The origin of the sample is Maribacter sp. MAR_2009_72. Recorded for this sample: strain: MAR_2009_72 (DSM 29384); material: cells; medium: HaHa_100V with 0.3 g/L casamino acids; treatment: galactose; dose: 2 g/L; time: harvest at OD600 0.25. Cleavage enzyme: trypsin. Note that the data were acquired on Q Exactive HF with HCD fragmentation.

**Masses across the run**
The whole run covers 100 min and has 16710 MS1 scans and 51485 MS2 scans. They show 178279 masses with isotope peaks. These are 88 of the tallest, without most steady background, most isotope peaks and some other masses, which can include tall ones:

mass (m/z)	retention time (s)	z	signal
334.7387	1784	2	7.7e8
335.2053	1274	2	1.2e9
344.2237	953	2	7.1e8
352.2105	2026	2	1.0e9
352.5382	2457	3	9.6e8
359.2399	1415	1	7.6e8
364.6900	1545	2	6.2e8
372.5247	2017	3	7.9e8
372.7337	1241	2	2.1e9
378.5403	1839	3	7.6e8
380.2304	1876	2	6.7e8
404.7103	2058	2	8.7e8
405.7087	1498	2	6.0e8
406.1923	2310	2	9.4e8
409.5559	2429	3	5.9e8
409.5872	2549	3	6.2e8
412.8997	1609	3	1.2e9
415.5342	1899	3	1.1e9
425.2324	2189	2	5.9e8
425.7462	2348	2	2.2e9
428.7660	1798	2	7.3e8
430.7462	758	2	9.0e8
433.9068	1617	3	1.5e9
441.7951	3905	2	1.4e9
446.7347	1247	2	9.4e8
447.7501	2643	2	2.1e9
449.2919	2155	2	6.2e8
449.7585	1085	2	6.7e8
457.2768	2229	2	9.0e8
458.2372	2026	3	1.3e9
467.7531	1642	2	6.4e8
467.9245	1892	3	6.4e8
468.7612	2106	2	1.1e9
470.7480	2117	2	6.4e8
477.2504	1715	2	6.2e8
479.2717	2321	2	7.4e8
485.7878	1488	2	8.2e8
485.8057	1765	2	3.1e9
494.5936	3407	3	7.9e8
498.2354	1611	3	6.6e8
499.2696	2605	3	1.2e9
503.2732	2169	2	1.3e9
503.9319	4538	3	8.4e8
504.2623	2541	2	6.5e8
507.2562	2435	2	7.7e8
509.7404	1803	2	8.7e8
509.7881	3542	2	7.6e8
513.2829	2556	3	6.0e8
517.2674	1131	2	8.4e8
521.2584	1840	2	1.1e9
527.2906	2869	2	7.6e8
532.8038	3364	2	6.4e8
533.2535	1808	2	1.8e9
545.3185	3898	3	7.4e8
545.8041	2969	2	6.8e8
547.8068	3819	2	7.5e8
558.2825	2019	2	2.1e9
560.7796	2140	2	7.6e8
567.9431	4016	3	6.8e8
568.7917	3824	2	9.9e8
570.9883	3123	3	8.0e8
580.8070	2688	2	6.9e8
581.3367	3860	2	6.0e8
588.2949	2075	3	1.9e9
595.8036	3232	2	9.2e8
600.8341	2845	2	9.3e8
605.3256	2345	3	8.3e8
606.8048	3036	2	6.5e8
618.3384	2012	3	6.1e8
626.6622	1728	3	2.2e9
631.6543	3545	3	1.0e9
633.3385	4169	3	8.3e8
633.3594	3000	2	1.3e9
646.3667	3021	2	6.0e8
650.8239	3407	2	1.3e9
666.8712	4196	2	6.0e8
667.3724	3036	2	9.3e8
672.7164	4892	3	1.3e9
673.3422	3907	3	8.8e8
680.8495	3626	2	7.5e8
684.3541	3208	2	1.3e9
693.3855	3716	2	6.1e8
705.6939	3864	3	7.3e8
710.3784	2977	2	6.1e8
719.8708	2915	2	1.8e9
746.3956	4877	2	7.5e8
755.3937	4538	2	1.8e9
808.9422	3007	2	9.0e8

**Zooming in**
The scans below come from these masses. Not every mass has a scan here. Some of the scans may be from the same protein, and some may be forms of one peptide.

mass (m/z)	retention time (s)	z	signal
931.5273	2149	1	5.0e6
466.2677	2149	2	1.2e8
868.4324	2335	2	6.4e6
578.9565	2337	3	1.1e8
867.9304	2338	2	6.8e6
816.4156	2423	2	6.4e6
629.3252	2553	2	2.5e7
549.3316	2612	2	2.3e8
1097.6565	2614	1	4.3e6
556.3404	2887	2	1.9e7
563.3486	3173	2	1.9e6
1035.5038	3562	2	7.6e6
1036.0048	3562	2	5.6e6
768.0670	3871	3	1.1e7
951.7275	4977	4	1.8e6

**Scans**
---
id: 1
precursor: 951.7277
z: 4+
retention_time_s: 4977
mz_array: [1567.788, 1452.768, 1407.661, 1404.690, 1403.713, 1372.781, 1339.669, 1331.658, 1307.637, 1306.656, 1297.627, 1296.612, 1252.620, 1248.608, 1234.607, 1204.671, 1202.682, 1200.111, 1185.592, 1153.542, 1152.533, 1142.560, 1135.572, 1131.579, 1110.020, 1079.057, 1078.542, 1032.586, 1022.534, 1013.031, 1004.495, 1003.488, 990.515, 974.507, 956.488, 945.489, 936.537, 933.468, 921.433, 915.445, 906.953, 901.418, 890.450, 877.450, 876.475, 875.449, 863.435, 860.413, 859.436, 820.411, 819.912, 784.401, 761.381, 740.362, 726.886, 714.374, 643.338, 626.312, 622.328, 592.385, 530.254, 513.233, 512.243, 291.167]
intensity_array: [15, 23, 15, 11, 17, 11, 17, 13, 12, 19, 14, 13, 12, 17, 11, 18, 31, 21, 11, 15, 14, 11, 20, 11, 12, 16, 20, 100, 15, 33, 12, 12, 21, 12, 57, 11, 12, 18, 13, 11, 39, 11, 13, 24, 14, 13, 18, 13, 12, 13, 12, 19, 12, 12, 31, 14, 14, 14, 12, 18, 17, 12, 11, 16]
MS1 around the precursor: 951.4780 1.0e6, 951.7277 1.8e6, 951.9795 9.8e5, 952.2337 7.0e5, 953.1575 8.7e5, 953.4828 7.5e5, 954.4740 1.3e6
Explained peaks: {"592.385": "y(5)", "936.537": "y(8) +KTD", "1339.669": "y(12)", "1452.768": "y(13) +L", "726.886": "y(13)++", "1567.788": "y(14) +D", "784.401": "y(14)++", "819.912": "y(15)++ +A", "863.435": "y(16)++ +S", "906.953": "y(17)++ +S", "956.488": "y(18)++ +V", "1013.031": "y(19)++ +I", "1407.661": "y(26)++", "530.254": "b(6)", "643.338": "b(7) +L", "714.374": "b(8) +A", "877.450": "b(9) +Y", "990.515": "b(10) +L", "1248.608": "y(23)-H2O++", "512.243": "b(6)-H2O", "513.233": "b(6)-NH3", "626.312": "b(7)-NH3", "859.436": "b(9)-H2O", "860.413": "b(9)-NH3", "820.411": "y(15)++ isotope"}
Candidates, best first: {"AASSNVLAYLADNVENM(ox)IVSSADLSNSDKTDGFLKK": "90%"}
From: a variant or close relative of transketolase (SAMN05192540_3600, A0A1H4TXI5, Maribacter dokdonensis)

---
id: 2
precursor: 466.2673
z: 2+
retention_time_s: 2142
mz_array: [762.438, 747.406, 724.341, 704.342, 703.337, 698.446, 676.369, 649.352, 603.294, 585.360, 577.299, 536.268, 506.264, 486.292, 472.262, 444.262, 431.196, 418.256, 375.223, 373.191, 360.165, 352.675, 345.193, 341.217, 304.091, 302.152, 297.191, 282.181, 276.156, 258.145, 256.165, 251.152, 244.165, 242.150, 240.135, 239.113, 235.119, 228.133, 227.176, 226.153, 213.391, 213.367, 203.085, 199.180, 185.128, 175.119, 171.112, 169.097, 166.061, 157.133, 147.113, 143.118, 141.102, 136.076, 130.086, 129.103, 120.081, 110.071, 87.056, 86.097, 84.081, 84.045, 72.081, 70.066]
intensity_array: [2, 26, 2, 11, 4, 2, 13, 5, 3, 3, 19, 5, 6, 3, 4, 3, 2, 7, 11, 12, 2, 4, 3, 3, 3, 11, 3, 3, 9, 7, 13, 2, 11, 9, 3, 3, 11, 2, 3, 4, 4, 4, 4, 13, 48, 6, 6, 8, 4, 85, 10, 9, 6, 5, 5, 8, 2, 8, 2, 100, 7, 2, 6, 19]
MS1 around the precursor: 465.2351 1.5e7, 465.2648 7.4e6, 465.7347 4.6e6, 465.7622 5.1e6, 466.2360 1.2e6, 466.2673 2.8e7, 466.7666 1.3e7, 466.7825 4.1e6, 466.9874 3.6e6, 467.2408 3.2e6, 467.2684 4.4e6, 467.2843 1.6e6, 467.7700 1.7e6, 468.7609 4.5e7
Explained peaks: {"147.113": "y(1) +K", "276.156": "y(2) +E", "375.223": "y(3) +V", "506.264": "y(4) +M", "577.299": "y(5) +A", "676.369": "y(6) +V", "747.406": "y(7) +A", "185.128": "b(2) +AL", "256.165": "b(3) +A", "129.103": "y(1)-H2O", "130.086": "y(1)-NH3", "258.145": "y(2)-H2O", "157.133": "a(2)", "143.118": "internal-AV-CO", "171.112": "internal-AV", "203.085": "internal-AM", "242.150": "internal-AVA", "302.152": "internal-VAM", "373.191": "internal-AVAM", "431.196": "internal-AMVE", "72.081": "imm V", "84.045": "imm E-H2O", "84.081": "imm K-NH3", "86.097": "imm L/I"}
Candidates, best first: {"ALAVAMVEK": "99%"}
From: transketolase (SAMN05192540_3600, A0A1H4TXI5, Maribacter dokdonensis)

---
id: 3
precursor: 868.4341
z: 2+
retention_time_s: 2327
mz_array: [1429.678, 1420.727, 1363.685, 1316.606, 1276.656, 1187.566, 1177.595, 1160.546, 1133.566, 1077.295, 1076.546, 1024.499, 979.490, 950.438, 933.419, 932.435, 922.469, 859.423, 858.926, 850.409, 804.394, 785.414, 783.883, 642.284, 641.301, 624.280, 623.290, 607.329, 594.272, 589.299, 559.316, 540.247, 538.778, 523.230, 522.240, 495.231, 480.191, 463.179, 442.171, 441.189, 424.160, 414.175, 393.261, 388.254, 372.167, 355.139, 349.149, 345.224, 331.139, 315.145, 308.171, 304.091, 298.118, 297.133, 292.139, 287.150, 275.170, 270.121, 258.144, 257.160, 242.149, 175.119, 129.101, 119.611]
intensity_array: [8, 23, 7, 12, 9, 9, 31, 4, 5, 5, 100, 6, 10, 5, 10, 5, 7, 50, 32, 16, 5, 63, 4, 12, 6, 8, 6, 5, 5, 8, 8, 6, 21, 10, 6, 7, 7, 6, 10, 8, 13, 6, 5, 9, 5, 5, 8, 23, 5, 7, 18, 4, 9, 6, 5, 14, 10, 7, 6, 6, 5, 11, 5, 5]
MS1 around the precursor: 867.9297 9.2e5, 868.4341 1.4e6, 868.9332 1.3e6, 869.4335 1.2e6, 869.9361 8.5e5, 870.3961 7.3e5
Explained peaks: {"175.119": "y(1) +R", "345.224": "y(3) +VA", "559.316": "y(5) +VD", "785.414": "y(7) +PE", "922.469": "y(8) +H", "979.490": "y(9) +G", "1076.546": "y(10) +P", "538.778": "y(10)++", "1177.595": "y(11) +T", "589.299": "y(11)++", "1276.656": "y(12) +V", "1363.685": "y(13) +S", "1420.727": "y(14) +G", "315.145": "b(2) +QW", "372.167": "b(3) +G", "950.438": "b(9)", "1160.546": "y(11)-NH3", "297.133": "b(2)-H2O", "298.118": "b(2)-NH3", "355.139": "b(3)-NH3", "441.189": "b(4)-H2O", "442.171": "b(4)-NH3", "540.247": "b(5)-H2O", "641.301": "b(6)-H2O", "642.284": "b(6)-NH3", "932.435": "b(9)-H2O", "933.419": "b(9)-NH3", "287.150": "a(2)", "858.926": "precursor-H2O++", "859.423": "precursor-NH3++", "292.139": "internal-PGH", "331.139": "internal-WGS"}
Candidates, best first: {"QWGSVTPGHPEVDVAR as its M+1 isotope": "99%"}
From: transketolase (SAMN05192540_3600, A0A1H4TXI5, Maribacter dokdonensis)

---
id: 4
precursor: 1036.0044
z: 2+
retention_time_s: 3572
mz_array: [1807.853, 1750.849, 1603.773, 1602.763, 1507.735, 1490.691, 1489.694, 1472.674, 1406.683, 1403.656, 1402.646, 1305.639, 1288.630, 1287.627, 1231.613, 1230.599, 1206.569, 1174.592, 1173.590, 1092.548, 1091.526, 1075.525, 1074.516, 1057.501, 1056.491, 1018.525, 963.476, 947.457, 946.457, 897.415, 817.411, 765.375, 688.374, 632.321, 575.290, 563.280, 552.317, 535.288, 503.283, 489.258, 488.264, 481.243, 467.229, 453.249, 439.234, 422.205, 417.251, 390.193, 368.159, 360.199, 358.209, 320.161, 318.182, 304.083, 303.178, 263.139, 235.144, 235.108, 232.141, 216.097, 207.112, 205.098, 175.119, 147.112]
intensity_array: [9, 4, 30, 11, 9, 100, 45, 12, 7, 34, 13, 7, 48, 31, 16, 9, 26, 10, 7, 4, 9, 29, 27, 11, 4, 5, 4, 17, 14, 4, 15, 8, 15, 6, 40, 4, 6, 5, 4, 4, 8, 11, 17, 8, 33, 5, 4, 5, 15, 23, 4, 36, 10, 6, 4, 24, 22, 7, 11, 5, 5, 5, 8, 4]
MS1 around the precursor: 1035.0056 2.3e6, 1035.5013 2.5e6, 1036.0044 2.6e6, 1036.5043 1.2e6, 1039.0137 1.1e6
Explained peaks: {"175.119": "y(1) +R", "232.141": "y(2) +G", "303.178": "y(3) +A", "360.199": "y(4) +G", "575.290": "y(6) +SQ", "688.374": "y(7) +I", "817.411": "y(8) +E", "946.457": "y(9) +E", "1074.516": "y(10) +Q", "1173.590": "y(11) +V", "1230.599": "y(12) +G", "1287.627": "y(13) +G", "1402.646": "y(14) +D", "1489.694": "y(15) +S", "1602.763": "y(16) +I", "263.139": "b(2) +VY", "320.161": "b(3) +G", "467.229": "b(4) +F", "1057.501": "y(10)-NH3", "1472.674": "y(15)-NH3", "235.144": "a(2)", "439.234": "a(4)", "205.098": "internal-GF", "216.097": "internal-SQ", "318.182": "internal-GFI", "368.159": "internal-YGF", "481.243": "internal-YGFI", "947.457": "y(9) isotope", "1075.525": "y(10) isotope", "1174.592": "y(11) isotope", "1231.613": "y(12) isotope", "1288.630": "y(13) isotope", "1403.656": "y(14) isotope", "1490.691": "y(15) isotope", "1603.773": "y(16) isotope"}
Candidates, best first: {"VYGFISDGGVQEEISQGAGR as its M+2 isotope": "99%"}
From: a variant or close relative of transketolase (SAMN05192540_3600, A0A1H4TXI5, Maribacter dokdonensis)

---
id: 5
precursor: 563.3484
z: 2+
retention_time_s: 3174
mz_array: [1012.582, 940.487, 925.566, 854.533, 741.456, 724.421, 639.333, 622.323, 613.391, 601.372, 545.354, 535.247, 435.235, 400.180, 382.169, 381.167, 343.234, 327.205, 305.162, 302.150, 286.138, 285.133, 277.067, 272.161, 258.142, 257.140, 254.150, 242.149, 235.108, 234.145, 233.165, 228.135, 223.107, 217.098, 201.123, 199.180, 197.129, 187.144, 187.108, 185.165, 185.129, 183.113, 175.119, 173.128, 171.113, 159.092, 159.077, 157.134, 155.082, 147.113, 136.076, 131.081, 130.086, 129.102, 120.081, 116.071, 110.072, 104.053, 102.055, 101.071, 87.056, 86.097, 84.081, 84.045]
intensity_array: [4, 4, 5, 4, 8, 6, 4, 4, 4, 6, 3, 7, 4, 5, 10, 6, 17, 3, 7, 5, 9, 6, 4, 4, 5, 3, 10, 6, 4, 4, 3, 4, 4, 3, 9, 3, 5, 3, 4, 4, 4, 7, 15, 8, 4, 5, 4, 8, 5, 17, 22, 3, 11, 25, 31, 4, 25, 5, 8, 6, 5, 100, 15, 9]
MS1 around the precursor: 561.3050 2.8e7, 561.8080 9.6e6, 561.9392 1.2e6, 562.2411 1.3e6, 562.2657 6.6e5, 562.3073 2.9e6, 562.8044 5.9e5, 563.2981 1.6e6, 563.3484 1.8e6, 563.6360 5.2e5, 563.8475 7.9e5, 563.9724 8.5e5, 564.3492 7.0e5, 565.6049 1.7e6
Explained peaks: {"147.113": "y(1) +K", "613.391": "y(5)", "741.456": "y(6) +Q", "854.533": "y(7) +I", "925.566": "y(8) +A", "201.123": "b(2) +LS", "272.161": "b(3) +A", "129.102": "y(1)-H2O", "130.086": "y(1)-NH3", "724.421": "y(6)-NH3", "183.113": "b(2)-H2O", "254.150": "b(3)-H2O", "639.333": "b(6)-NH3", "173.128": "a(2)", "84.045": "imm Q-NH3", "84.081": "imm K-NH3", "86.097": "imm L/I", "101.071": "imm Q"}
Candidates, best first: {"LSAIQE(me)LPIK": "90%"}
From: a variant or close relative of transketolase (SAMN05192540_3600, A0A1H4TXI5, Maribacter dokdonensis)

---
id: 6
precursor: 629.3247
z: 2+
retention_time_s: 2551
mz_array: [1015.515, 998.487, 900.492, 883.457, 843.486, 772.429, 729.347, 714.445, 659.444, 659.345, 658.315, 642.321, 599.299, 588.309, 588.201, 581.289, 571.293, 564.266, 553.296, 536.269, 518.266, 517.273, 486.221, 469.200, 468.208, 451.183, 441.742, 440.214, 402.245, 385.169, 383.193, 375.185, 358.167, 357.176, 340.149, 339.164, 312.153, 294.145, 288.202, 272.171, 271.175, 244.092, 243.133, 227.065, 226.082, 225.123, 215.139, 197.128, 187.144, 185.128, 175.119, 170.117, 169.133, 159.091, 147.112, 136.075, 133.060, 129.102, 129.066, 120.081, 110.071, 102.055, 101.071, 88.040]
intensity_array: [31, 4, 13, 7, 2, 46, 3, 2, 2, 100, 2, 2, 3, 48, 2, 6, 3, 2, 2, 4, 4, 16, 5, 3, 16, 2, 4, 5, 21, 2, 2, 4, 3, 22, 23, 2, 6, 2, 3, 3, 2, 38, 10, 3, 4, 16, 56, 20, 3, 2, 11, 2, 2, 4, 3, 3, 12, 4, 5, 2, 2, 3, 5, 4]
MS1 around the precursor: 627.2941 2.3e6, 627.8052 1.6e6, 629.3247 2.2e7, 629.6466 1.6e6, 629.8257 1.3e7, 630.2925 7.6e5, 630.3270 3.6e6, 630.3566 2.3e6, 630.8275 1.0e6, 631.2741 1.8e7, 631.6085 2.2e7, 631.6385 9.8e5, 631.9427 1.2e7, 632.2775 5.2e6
Explained peaks: {"175.119": "y(1) +R", "288.202": "y(2) +I", "402.245": "y(3) +N", "517.273": "y(4) +D", "588.309": "y(5) +A", "659.345": "y(6) +A", "772.429": "y(7) +L", "900.492": "y(8) +Q", "1015.515": "y(9) +D", "243.133": "b(2) +EL", "486.221": "b(4) +DQ", "599.299": "b(5) +L", "271.175": "y(2)-NH3", "642.321": "y(6)-NH3", "883.457": "y(8)-NH3", "441.742": "y(8)-H2O++", "998.487": "y(9)-NH3", "225.123": "b(2)-H2O", "340.149": "b(3)-H2O", "468.208": "b(4)-H2O", "581.289": "b(5)-H2O", "102.055": "a(1)", "215.139": "a(2)", "185.128": "internal-LA", "244.092": "internal-DQ", "357.176": "internal-LDQ", "88.040": "imm D", "101.071": "imm Q"}
Candidates, best first: {"ELDQLAADNIR": "50%", "EIDQLAADNIR": "50%"}
From: transketolase (SAMN05192540_3600, A0A1H4TXI5, Maribacter dokdonensis)

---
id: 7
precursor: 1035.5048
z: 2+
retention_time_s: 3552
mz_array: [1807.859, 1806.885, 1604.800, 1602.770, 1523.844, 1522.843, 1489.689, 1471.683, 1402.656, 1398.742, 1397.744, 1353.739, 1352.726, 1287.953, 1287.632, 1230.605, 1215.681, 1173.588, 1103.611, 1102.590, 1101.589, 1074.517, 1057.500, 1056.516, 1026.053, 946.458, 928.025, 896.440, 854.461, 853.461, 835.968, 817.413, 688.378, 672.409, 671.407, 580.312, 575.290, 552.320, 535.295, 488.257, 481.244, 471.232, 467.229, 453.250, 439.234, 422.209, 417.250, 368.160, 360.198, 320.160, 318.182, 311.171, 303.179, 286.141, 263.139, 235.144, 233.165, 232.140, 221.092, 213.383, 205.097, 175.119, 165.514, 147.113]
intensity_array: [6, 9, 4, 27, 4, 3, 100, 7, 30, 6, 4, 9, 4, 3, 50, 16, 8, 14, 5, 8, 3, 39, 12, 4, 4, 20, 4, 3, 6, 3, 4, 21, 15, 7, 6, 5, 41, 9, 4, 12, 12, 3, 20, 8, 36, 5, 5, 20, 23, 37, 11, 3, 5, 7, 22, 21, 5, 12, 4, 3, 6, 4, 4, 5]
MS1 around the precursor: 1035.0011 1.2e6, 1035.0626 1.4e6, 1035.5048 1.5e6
Explained peaks: {"175.119": "y(1) +R", "232.140": "y(2) +G", "303.179": "y(3) +A", "360.198": "y(4) +G", "488.257": "y(5) +Q", "575.290": "y(6) +S", "688.378": "y(7) +I", "817.413": "y(8) +E", "946.458": "y(9) +E", "1074.517": "y(10) +Q", "1173.588": "y(11) +V", "1230.605": "y(12) +G", "1287.632": "y(13) +G", "1402.656": "y(14) +D", "1489.689": "y(15) +S", "1602.770": "y(16) +I", "263.139": "b(2) +VY", "320.160": "b(3) +G", "467.229": "b(4) +F", "580.312": "b(5) +I", "471.232": "y(5)-NH3", "1056.516": "y(10)-H2O", "1057.500": "y(10)-NH3", "1471.683": "y(15)-H2O", "235.144": "a(2)", "439.234": "a(4)", "552.320": "a(5)", "205.097": "internal-GF", "221.092": "internal-YG", "318.182": "internal-GFI", "368.160": "internal-YGF", "481.244": "internal-YGFI"}
Candidates, best first: {"VYGFISDGGVQEEISQGAGR as its M+1 isotope": "99%"}
From: a variant or close relative of transketolase (SAMN05192540_3600, A0A1H4TXI5, Maribacter dokdonensis)

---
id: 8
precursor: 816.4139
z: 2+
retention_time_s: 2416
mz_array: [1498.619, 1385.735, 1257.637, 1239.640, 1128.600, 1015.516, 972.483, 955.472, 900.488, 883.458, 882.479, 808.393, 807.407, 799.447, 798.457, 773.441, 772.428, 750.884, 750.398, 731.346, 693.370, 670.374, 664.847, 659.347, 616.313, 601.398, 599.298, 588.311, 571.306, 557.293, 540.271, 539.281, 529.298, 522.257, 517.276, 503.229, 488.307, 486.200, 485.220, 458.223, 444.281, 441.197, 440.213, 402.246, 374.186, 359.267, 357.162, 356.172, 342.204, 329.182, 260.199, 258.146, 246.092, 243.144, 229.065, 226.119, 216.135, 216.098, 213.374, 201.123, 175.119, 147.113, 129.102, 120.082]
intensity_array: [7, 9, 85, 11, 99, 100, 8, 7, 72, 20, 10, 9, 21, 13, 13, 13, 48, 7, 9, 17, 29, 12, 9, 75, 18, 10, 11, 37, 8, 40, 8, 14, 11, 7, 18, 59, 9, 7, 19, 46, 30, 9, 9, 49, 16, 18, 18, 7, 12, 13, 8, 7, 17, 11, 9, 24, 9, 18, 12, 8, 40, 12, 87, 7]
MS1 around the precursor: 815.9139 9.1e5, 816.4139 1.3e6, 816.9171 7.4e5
Explained peaks: {"175.119": "y(1) +R", "402.246": "y(3) +NI", "517.276": "y(4) +D", "588.311": "y(5) +A", "659.347": "y(6) +A", "772.428": "y(7) +L", "900.488": "y(8) +Q", "1015.516": "y(9) +D", "1128.600": "y(10) +L", "1257.637": "y(11) +E", "1385.735": "y(12) +K", "693.370": "y(12)++", "750.398": "y(13)++ +N", "246.092": "b(2) +MN", "374.186": "b(3) +K", "503.229": "b(4) +E", "616.313": "b(5) +L", "731.346": "b(6) +D", "972.483": "b(8) +QL", "522.257": "b(9)++ +A", "882.479": "y(8)-H2O", "883.458": "y(8)-NH3", "1239.640": "y(11)-H2O", "229.065": "b(2)-NH3", "356.172": "b(3)-H2O", "357.162": "b(3)-NH3", "485.220": "b(4)-H2O", "486.200": "b(4)-NH3", "807.407": "precursor-NH3++", "243.144": "internal-NK", "258.146": "internal-KE"}
Candidates, best first: {"MNKELDQLAADNIR as its M+1 isotope": "50%", "MNKEIDQLAADNIR as its M+1 isotope": "50%"}
From: transketolase (SAMN05192540_3600, A0A1H4TXI5, Maribacter dokdonensis)

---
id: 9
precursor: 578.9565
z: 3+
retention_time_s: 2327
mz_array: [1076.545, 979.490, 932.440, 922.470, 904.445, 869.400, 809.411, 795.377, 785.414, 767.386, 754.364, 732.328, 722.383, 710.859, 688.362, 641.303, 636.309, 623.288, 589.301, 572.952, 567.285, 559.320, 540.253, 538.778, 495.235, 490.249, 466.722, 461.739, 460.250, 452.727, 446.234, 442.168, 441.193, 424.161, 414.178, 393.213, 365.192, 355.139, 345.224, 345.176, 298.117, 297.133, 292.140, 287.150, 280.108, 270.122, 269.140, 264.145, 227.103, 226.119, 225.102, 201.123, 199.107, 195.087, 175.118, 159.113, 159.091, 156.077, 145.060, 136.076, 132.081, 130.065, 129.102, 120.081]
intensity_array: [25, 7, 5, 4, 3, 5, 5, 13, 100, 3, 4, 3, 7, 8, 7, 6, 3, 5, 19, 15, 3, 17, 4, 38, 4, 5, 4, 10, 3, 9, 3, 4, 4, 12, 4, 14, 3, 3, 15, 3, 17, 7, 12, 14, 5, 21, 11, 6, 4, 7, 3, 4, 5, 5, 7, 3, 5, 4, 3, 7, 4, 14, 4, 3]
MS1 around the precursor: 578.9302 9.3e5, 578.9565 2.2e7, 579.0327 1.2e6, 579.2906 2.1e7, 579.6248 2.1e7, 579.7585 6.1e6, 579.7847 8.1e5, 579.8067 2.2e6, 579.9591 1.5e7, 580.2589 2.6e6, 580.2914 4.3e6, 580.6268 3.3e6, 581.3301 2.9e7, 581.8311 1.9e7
Explained peaks: {"175.118": "y(1) +R", "345.224": "y(3) +VA", "460.250": "y(4) +D", "559.320": "y(5) +V", "688.362": "y(6) +E", "785.414": "y(7) +P", "393.213": "y(7)++", "922.470": "y(8) +H", "461.739": "y(8)++", "979.490": "y(9) +G", "490.249": "y(9)++", "1076.545": "y(10) +P", "538.778": "y(10)++", "589.301": "y(11)++ +T", "710.859": "y(14)++ +GSV", "452.727": "y(8)-H2O++", "297.133": "b(2)-H2O", "298.117": "b(2)-NH3", "355.139": "b(3)-NH3", "441.193": "b(4)-H2O", "442.168": "b(4)-NH3", "540.253": "b(5)-H2O", "641.303": "b(6)-H2O", "795.377": "b(8)-H2O", "932.440": "b(9)-H2O", "466.722": "b(9)-H2O++", "287.150": "a(2)", "572.952": "precursor-H2O+++", "145.060": "internal-GS", "195.087": "internal-GH", "199.107": "internal-TP", "201.123": "internal-VT", "227.103": "internal-PE", "292.140": "internal-PGH", "345.176": "internal-GSVT", "159.091": "imm W"}
Candidates, best first: {"QWGSVTPGHPEVDVAR": "99%"}
From: transketolase (SAMN05192540_3600, A0A1H4TXI5, Maribacter dokdonensis)

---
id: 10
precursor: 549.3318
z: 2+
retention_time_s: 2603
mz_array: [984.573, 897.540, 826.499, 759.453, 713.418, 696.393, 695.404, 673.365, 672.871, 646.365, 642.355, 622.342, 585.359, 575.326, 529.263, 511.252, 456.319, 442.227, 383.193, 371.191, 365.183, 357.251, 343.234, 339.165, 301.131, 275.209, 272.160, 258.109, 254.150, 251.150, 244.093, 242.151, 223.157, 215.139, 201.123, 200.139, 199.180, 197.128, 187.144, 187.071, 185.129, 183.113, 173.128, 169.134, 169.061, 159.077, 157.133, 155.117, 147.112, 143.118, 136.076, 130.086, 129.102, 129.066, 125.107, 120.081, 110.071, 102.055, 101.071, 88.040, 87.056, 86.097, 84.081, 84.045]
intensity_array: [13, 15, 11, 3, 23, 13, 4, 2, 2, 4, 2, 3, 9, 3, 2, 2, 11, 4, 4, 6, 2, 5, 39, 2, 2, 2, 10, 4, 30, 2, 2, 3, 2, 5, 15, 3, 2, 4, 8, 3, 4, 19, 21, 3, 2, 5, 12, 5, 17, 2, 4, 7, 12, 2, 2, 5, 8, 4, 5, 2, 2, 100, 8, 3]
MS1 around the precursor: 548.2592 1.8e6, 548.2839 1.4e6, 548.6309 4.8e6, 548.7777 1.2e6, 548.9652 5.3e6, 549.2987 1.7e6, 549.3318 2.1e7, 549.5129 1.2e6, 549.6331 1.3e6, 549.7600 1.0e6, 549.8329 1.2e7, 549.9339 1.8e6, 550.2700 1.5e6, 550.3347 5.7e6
Explained peaks: {"147.112": "y(1) +K", "343.234": "y(3) +PV", "456.319": "y(4) +L", "585.359": "y(5) +E", "713.418": "y(6) +Q", "826.499": "y(7) +I", "897.540": "y(8) +A", "984.573": "y(9) +S", "201.123": "b(2) +LS", "272.160": "b(3) +A", "129.102": "y(1)-H2O", "130.086": "y(1)-NH3", "695.404": "y(6)-H2O", "696.393": "y(6)-NH3", "183.113": "b(2)-H2O", "254.150": "b(3)-H2O", "173.128": "a(2)", "157.133": "internal-AI-CO", "159.077": "internal-SA", "169.134": "internal-PV-CO", "185.129": "internal-AI", "197.128": "internal-PV", "242.151": "internal-IQ", "258.109": "internal-QE", "371.191": "internal-IQE", "442.227": "internal-AIQE", "84.045": "imm E-H2O", "84.081": "imm K-NH3", "86.097": "imm L/I", "101.071": "imm Q", "102.055": "imm E"}
Candidates, best first: {"LSAIQELPVK": "99%"}
From: a variant or close relative of transketolase (SAMN05192540_3600, A0A1H4TXI5, Maribacter dokdonensis)
Likely co-fragmented peptide: EGITGAENILAHYKK/3 at m/z 548.63, with b(2) 187.071, y(2) 275.209, b(6) 529.263, y(4) 575.326, y(5) 646.365, y(6) 759.453

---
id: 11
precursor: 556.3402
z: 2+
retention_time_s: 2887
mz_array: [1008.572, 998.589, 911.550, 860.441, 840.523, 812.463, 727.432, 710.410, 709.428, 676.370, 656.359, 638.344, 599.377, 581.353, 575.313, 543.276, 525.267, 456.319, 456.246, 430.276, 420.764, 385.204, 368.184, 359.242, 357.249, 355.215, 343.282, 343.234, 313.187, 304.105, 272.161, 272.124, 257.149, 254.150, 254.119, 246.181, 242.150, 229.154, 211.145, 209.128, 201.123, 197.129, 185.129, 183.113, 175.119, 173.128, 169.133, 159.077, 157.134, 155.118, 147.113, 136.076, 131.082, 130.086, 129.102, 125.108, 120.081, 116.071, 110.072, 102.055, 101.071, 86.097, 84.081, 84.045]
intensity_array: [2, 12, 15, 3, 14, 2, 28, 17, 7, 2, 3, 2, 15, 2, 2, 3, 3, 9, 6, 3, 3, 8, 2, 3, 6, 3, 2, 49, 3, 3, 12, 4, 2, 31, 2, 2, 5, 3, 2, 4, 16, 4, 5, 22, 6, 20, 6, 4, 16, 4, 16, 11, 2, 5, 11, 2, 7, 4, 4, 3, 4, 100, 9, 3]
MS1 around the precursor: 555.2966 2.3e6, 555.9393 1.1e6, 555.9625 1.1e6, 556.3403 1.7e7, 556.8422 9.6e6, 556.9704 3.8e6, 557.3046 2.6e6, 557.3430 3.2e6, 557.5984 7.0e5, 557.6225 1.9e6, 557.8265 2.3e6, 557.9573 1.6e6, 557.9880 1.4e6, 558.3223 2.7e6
Against scan 5, the neutral mass is about 14.02 Da lighter. The peaks in common include scan 5's b(2), b(3) and y(1). Moved by the same mass: scan 5's y(5) to 599.377, y(6) to 727.432, y(7) to 840.523, y(8) to 911.550.
Explained peaks: {"147.113": "y(1) +K", "357.249": "y(3) +PI", "599.377": "y(5) +EL", "727.432": "y(6) +Q", "840.523": "y(7) +I", "420.764": "y(7)++", "911.550": "y(8) +A", "998.589": "y(9) +S", "201.123": "b(2) +LS", "272.161": "b(3) +A", "129.102": "y(1)-H2O", "130.086": "y(1)-NH3", "709.428": "y(6)-H2O", "710.410": "y(6)-NH3", "355.215": "y(6)-H2O++", "183.113": "b(2)-H2O", "254.150": "b(3)-H2O", "173.128": "a(2)", "131.082": "internal-SA-CO", "157.134": "internal-AI-CO", "159.077": "internal-SA", "185.129": "internal-AI", "211.145": "internal-LP", "242.150": "internal-IQ", "313.187": "internal-AIQ", "84.045": "imm E-H2O", "84.081": "imm K-NH3", "86.097": "imm L/I", "101.071": "imm Q", "102.055": "imm E"}
Candidates, best first: {"LSAIQELPIK": "99%"}
From: a variant or close relative of transketolase (SAMN05192540_3600, A0A1H4TXI5, Maribacter dokdonensis)

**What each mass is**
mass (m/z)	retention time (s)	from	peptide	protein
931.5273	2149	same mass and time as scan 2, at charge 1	ALAVAMVEK	transketolase (A0A1H4TXI5)
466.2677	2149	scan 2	ALAVAMVEK	transketolase (A0A1H4TXI5)
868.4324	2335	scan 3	QWGSVTPGHPEVDVAR as its M+1 isotope	transketolase (A0A1H4TXI5)
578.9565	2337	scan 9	QWGSVTPGHPEVDVAR	transketolase (A0A1H4TXI5)
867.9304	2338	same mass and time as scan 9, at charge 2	QWGSVTPGHPEVDVAR	transketolase (A0A1H4TXI5)
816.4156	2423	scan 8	MNKELDQLAADNIR as its M+1 isotope (I or L uncertain)	transketolase (A0A1H4TXI5)
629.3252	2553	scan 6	ELDQLAADNIR (I or L uncertain)	transketolase (A0A1H4TXI5)
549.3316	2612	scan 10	LSAIQELPVK	a variant or close relative of transketolase (A0A1H4TXI5)
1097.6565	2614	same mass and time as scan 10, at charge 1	LSAIQELPVK	a variant or close relative of transketolase (A0A1H4TXI5)
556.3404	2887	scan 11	LSAIQELPIK	a variant or close relative of transketolase (A0A1H4TXI5)
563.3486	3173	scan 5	LSAIQE(me)LPIK	a variant or close relative of transketolase (A0A1H4TXI5)
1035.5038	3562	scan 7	VYGFISDGGVQEEISQGAGR as its M+1 isotope	a variant or close relative of transketolase (A0A1H4TXI5)
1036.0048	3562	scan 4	VYGFISDGGVQEEISQGAGR as its M+2 isotope	a variant or close relative of transketolase (A0A1H4TXI5)
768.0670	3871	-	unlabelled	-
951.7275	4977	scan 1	AASSNVLAYLADNVENM(ox)IVSSADLSNSDKTDGFLKK	a variant or close relative of transketolase (A0A1H4TXI5)

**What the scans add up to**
- Scans 1, 2, 3, 4, 5, 6, 7, 8, 9, 10 and 11: 8 peptides of transketolase (SAMN05192540_3600, A0A1H4TXI5, Maribacter dokdonensis) or of its close relatives.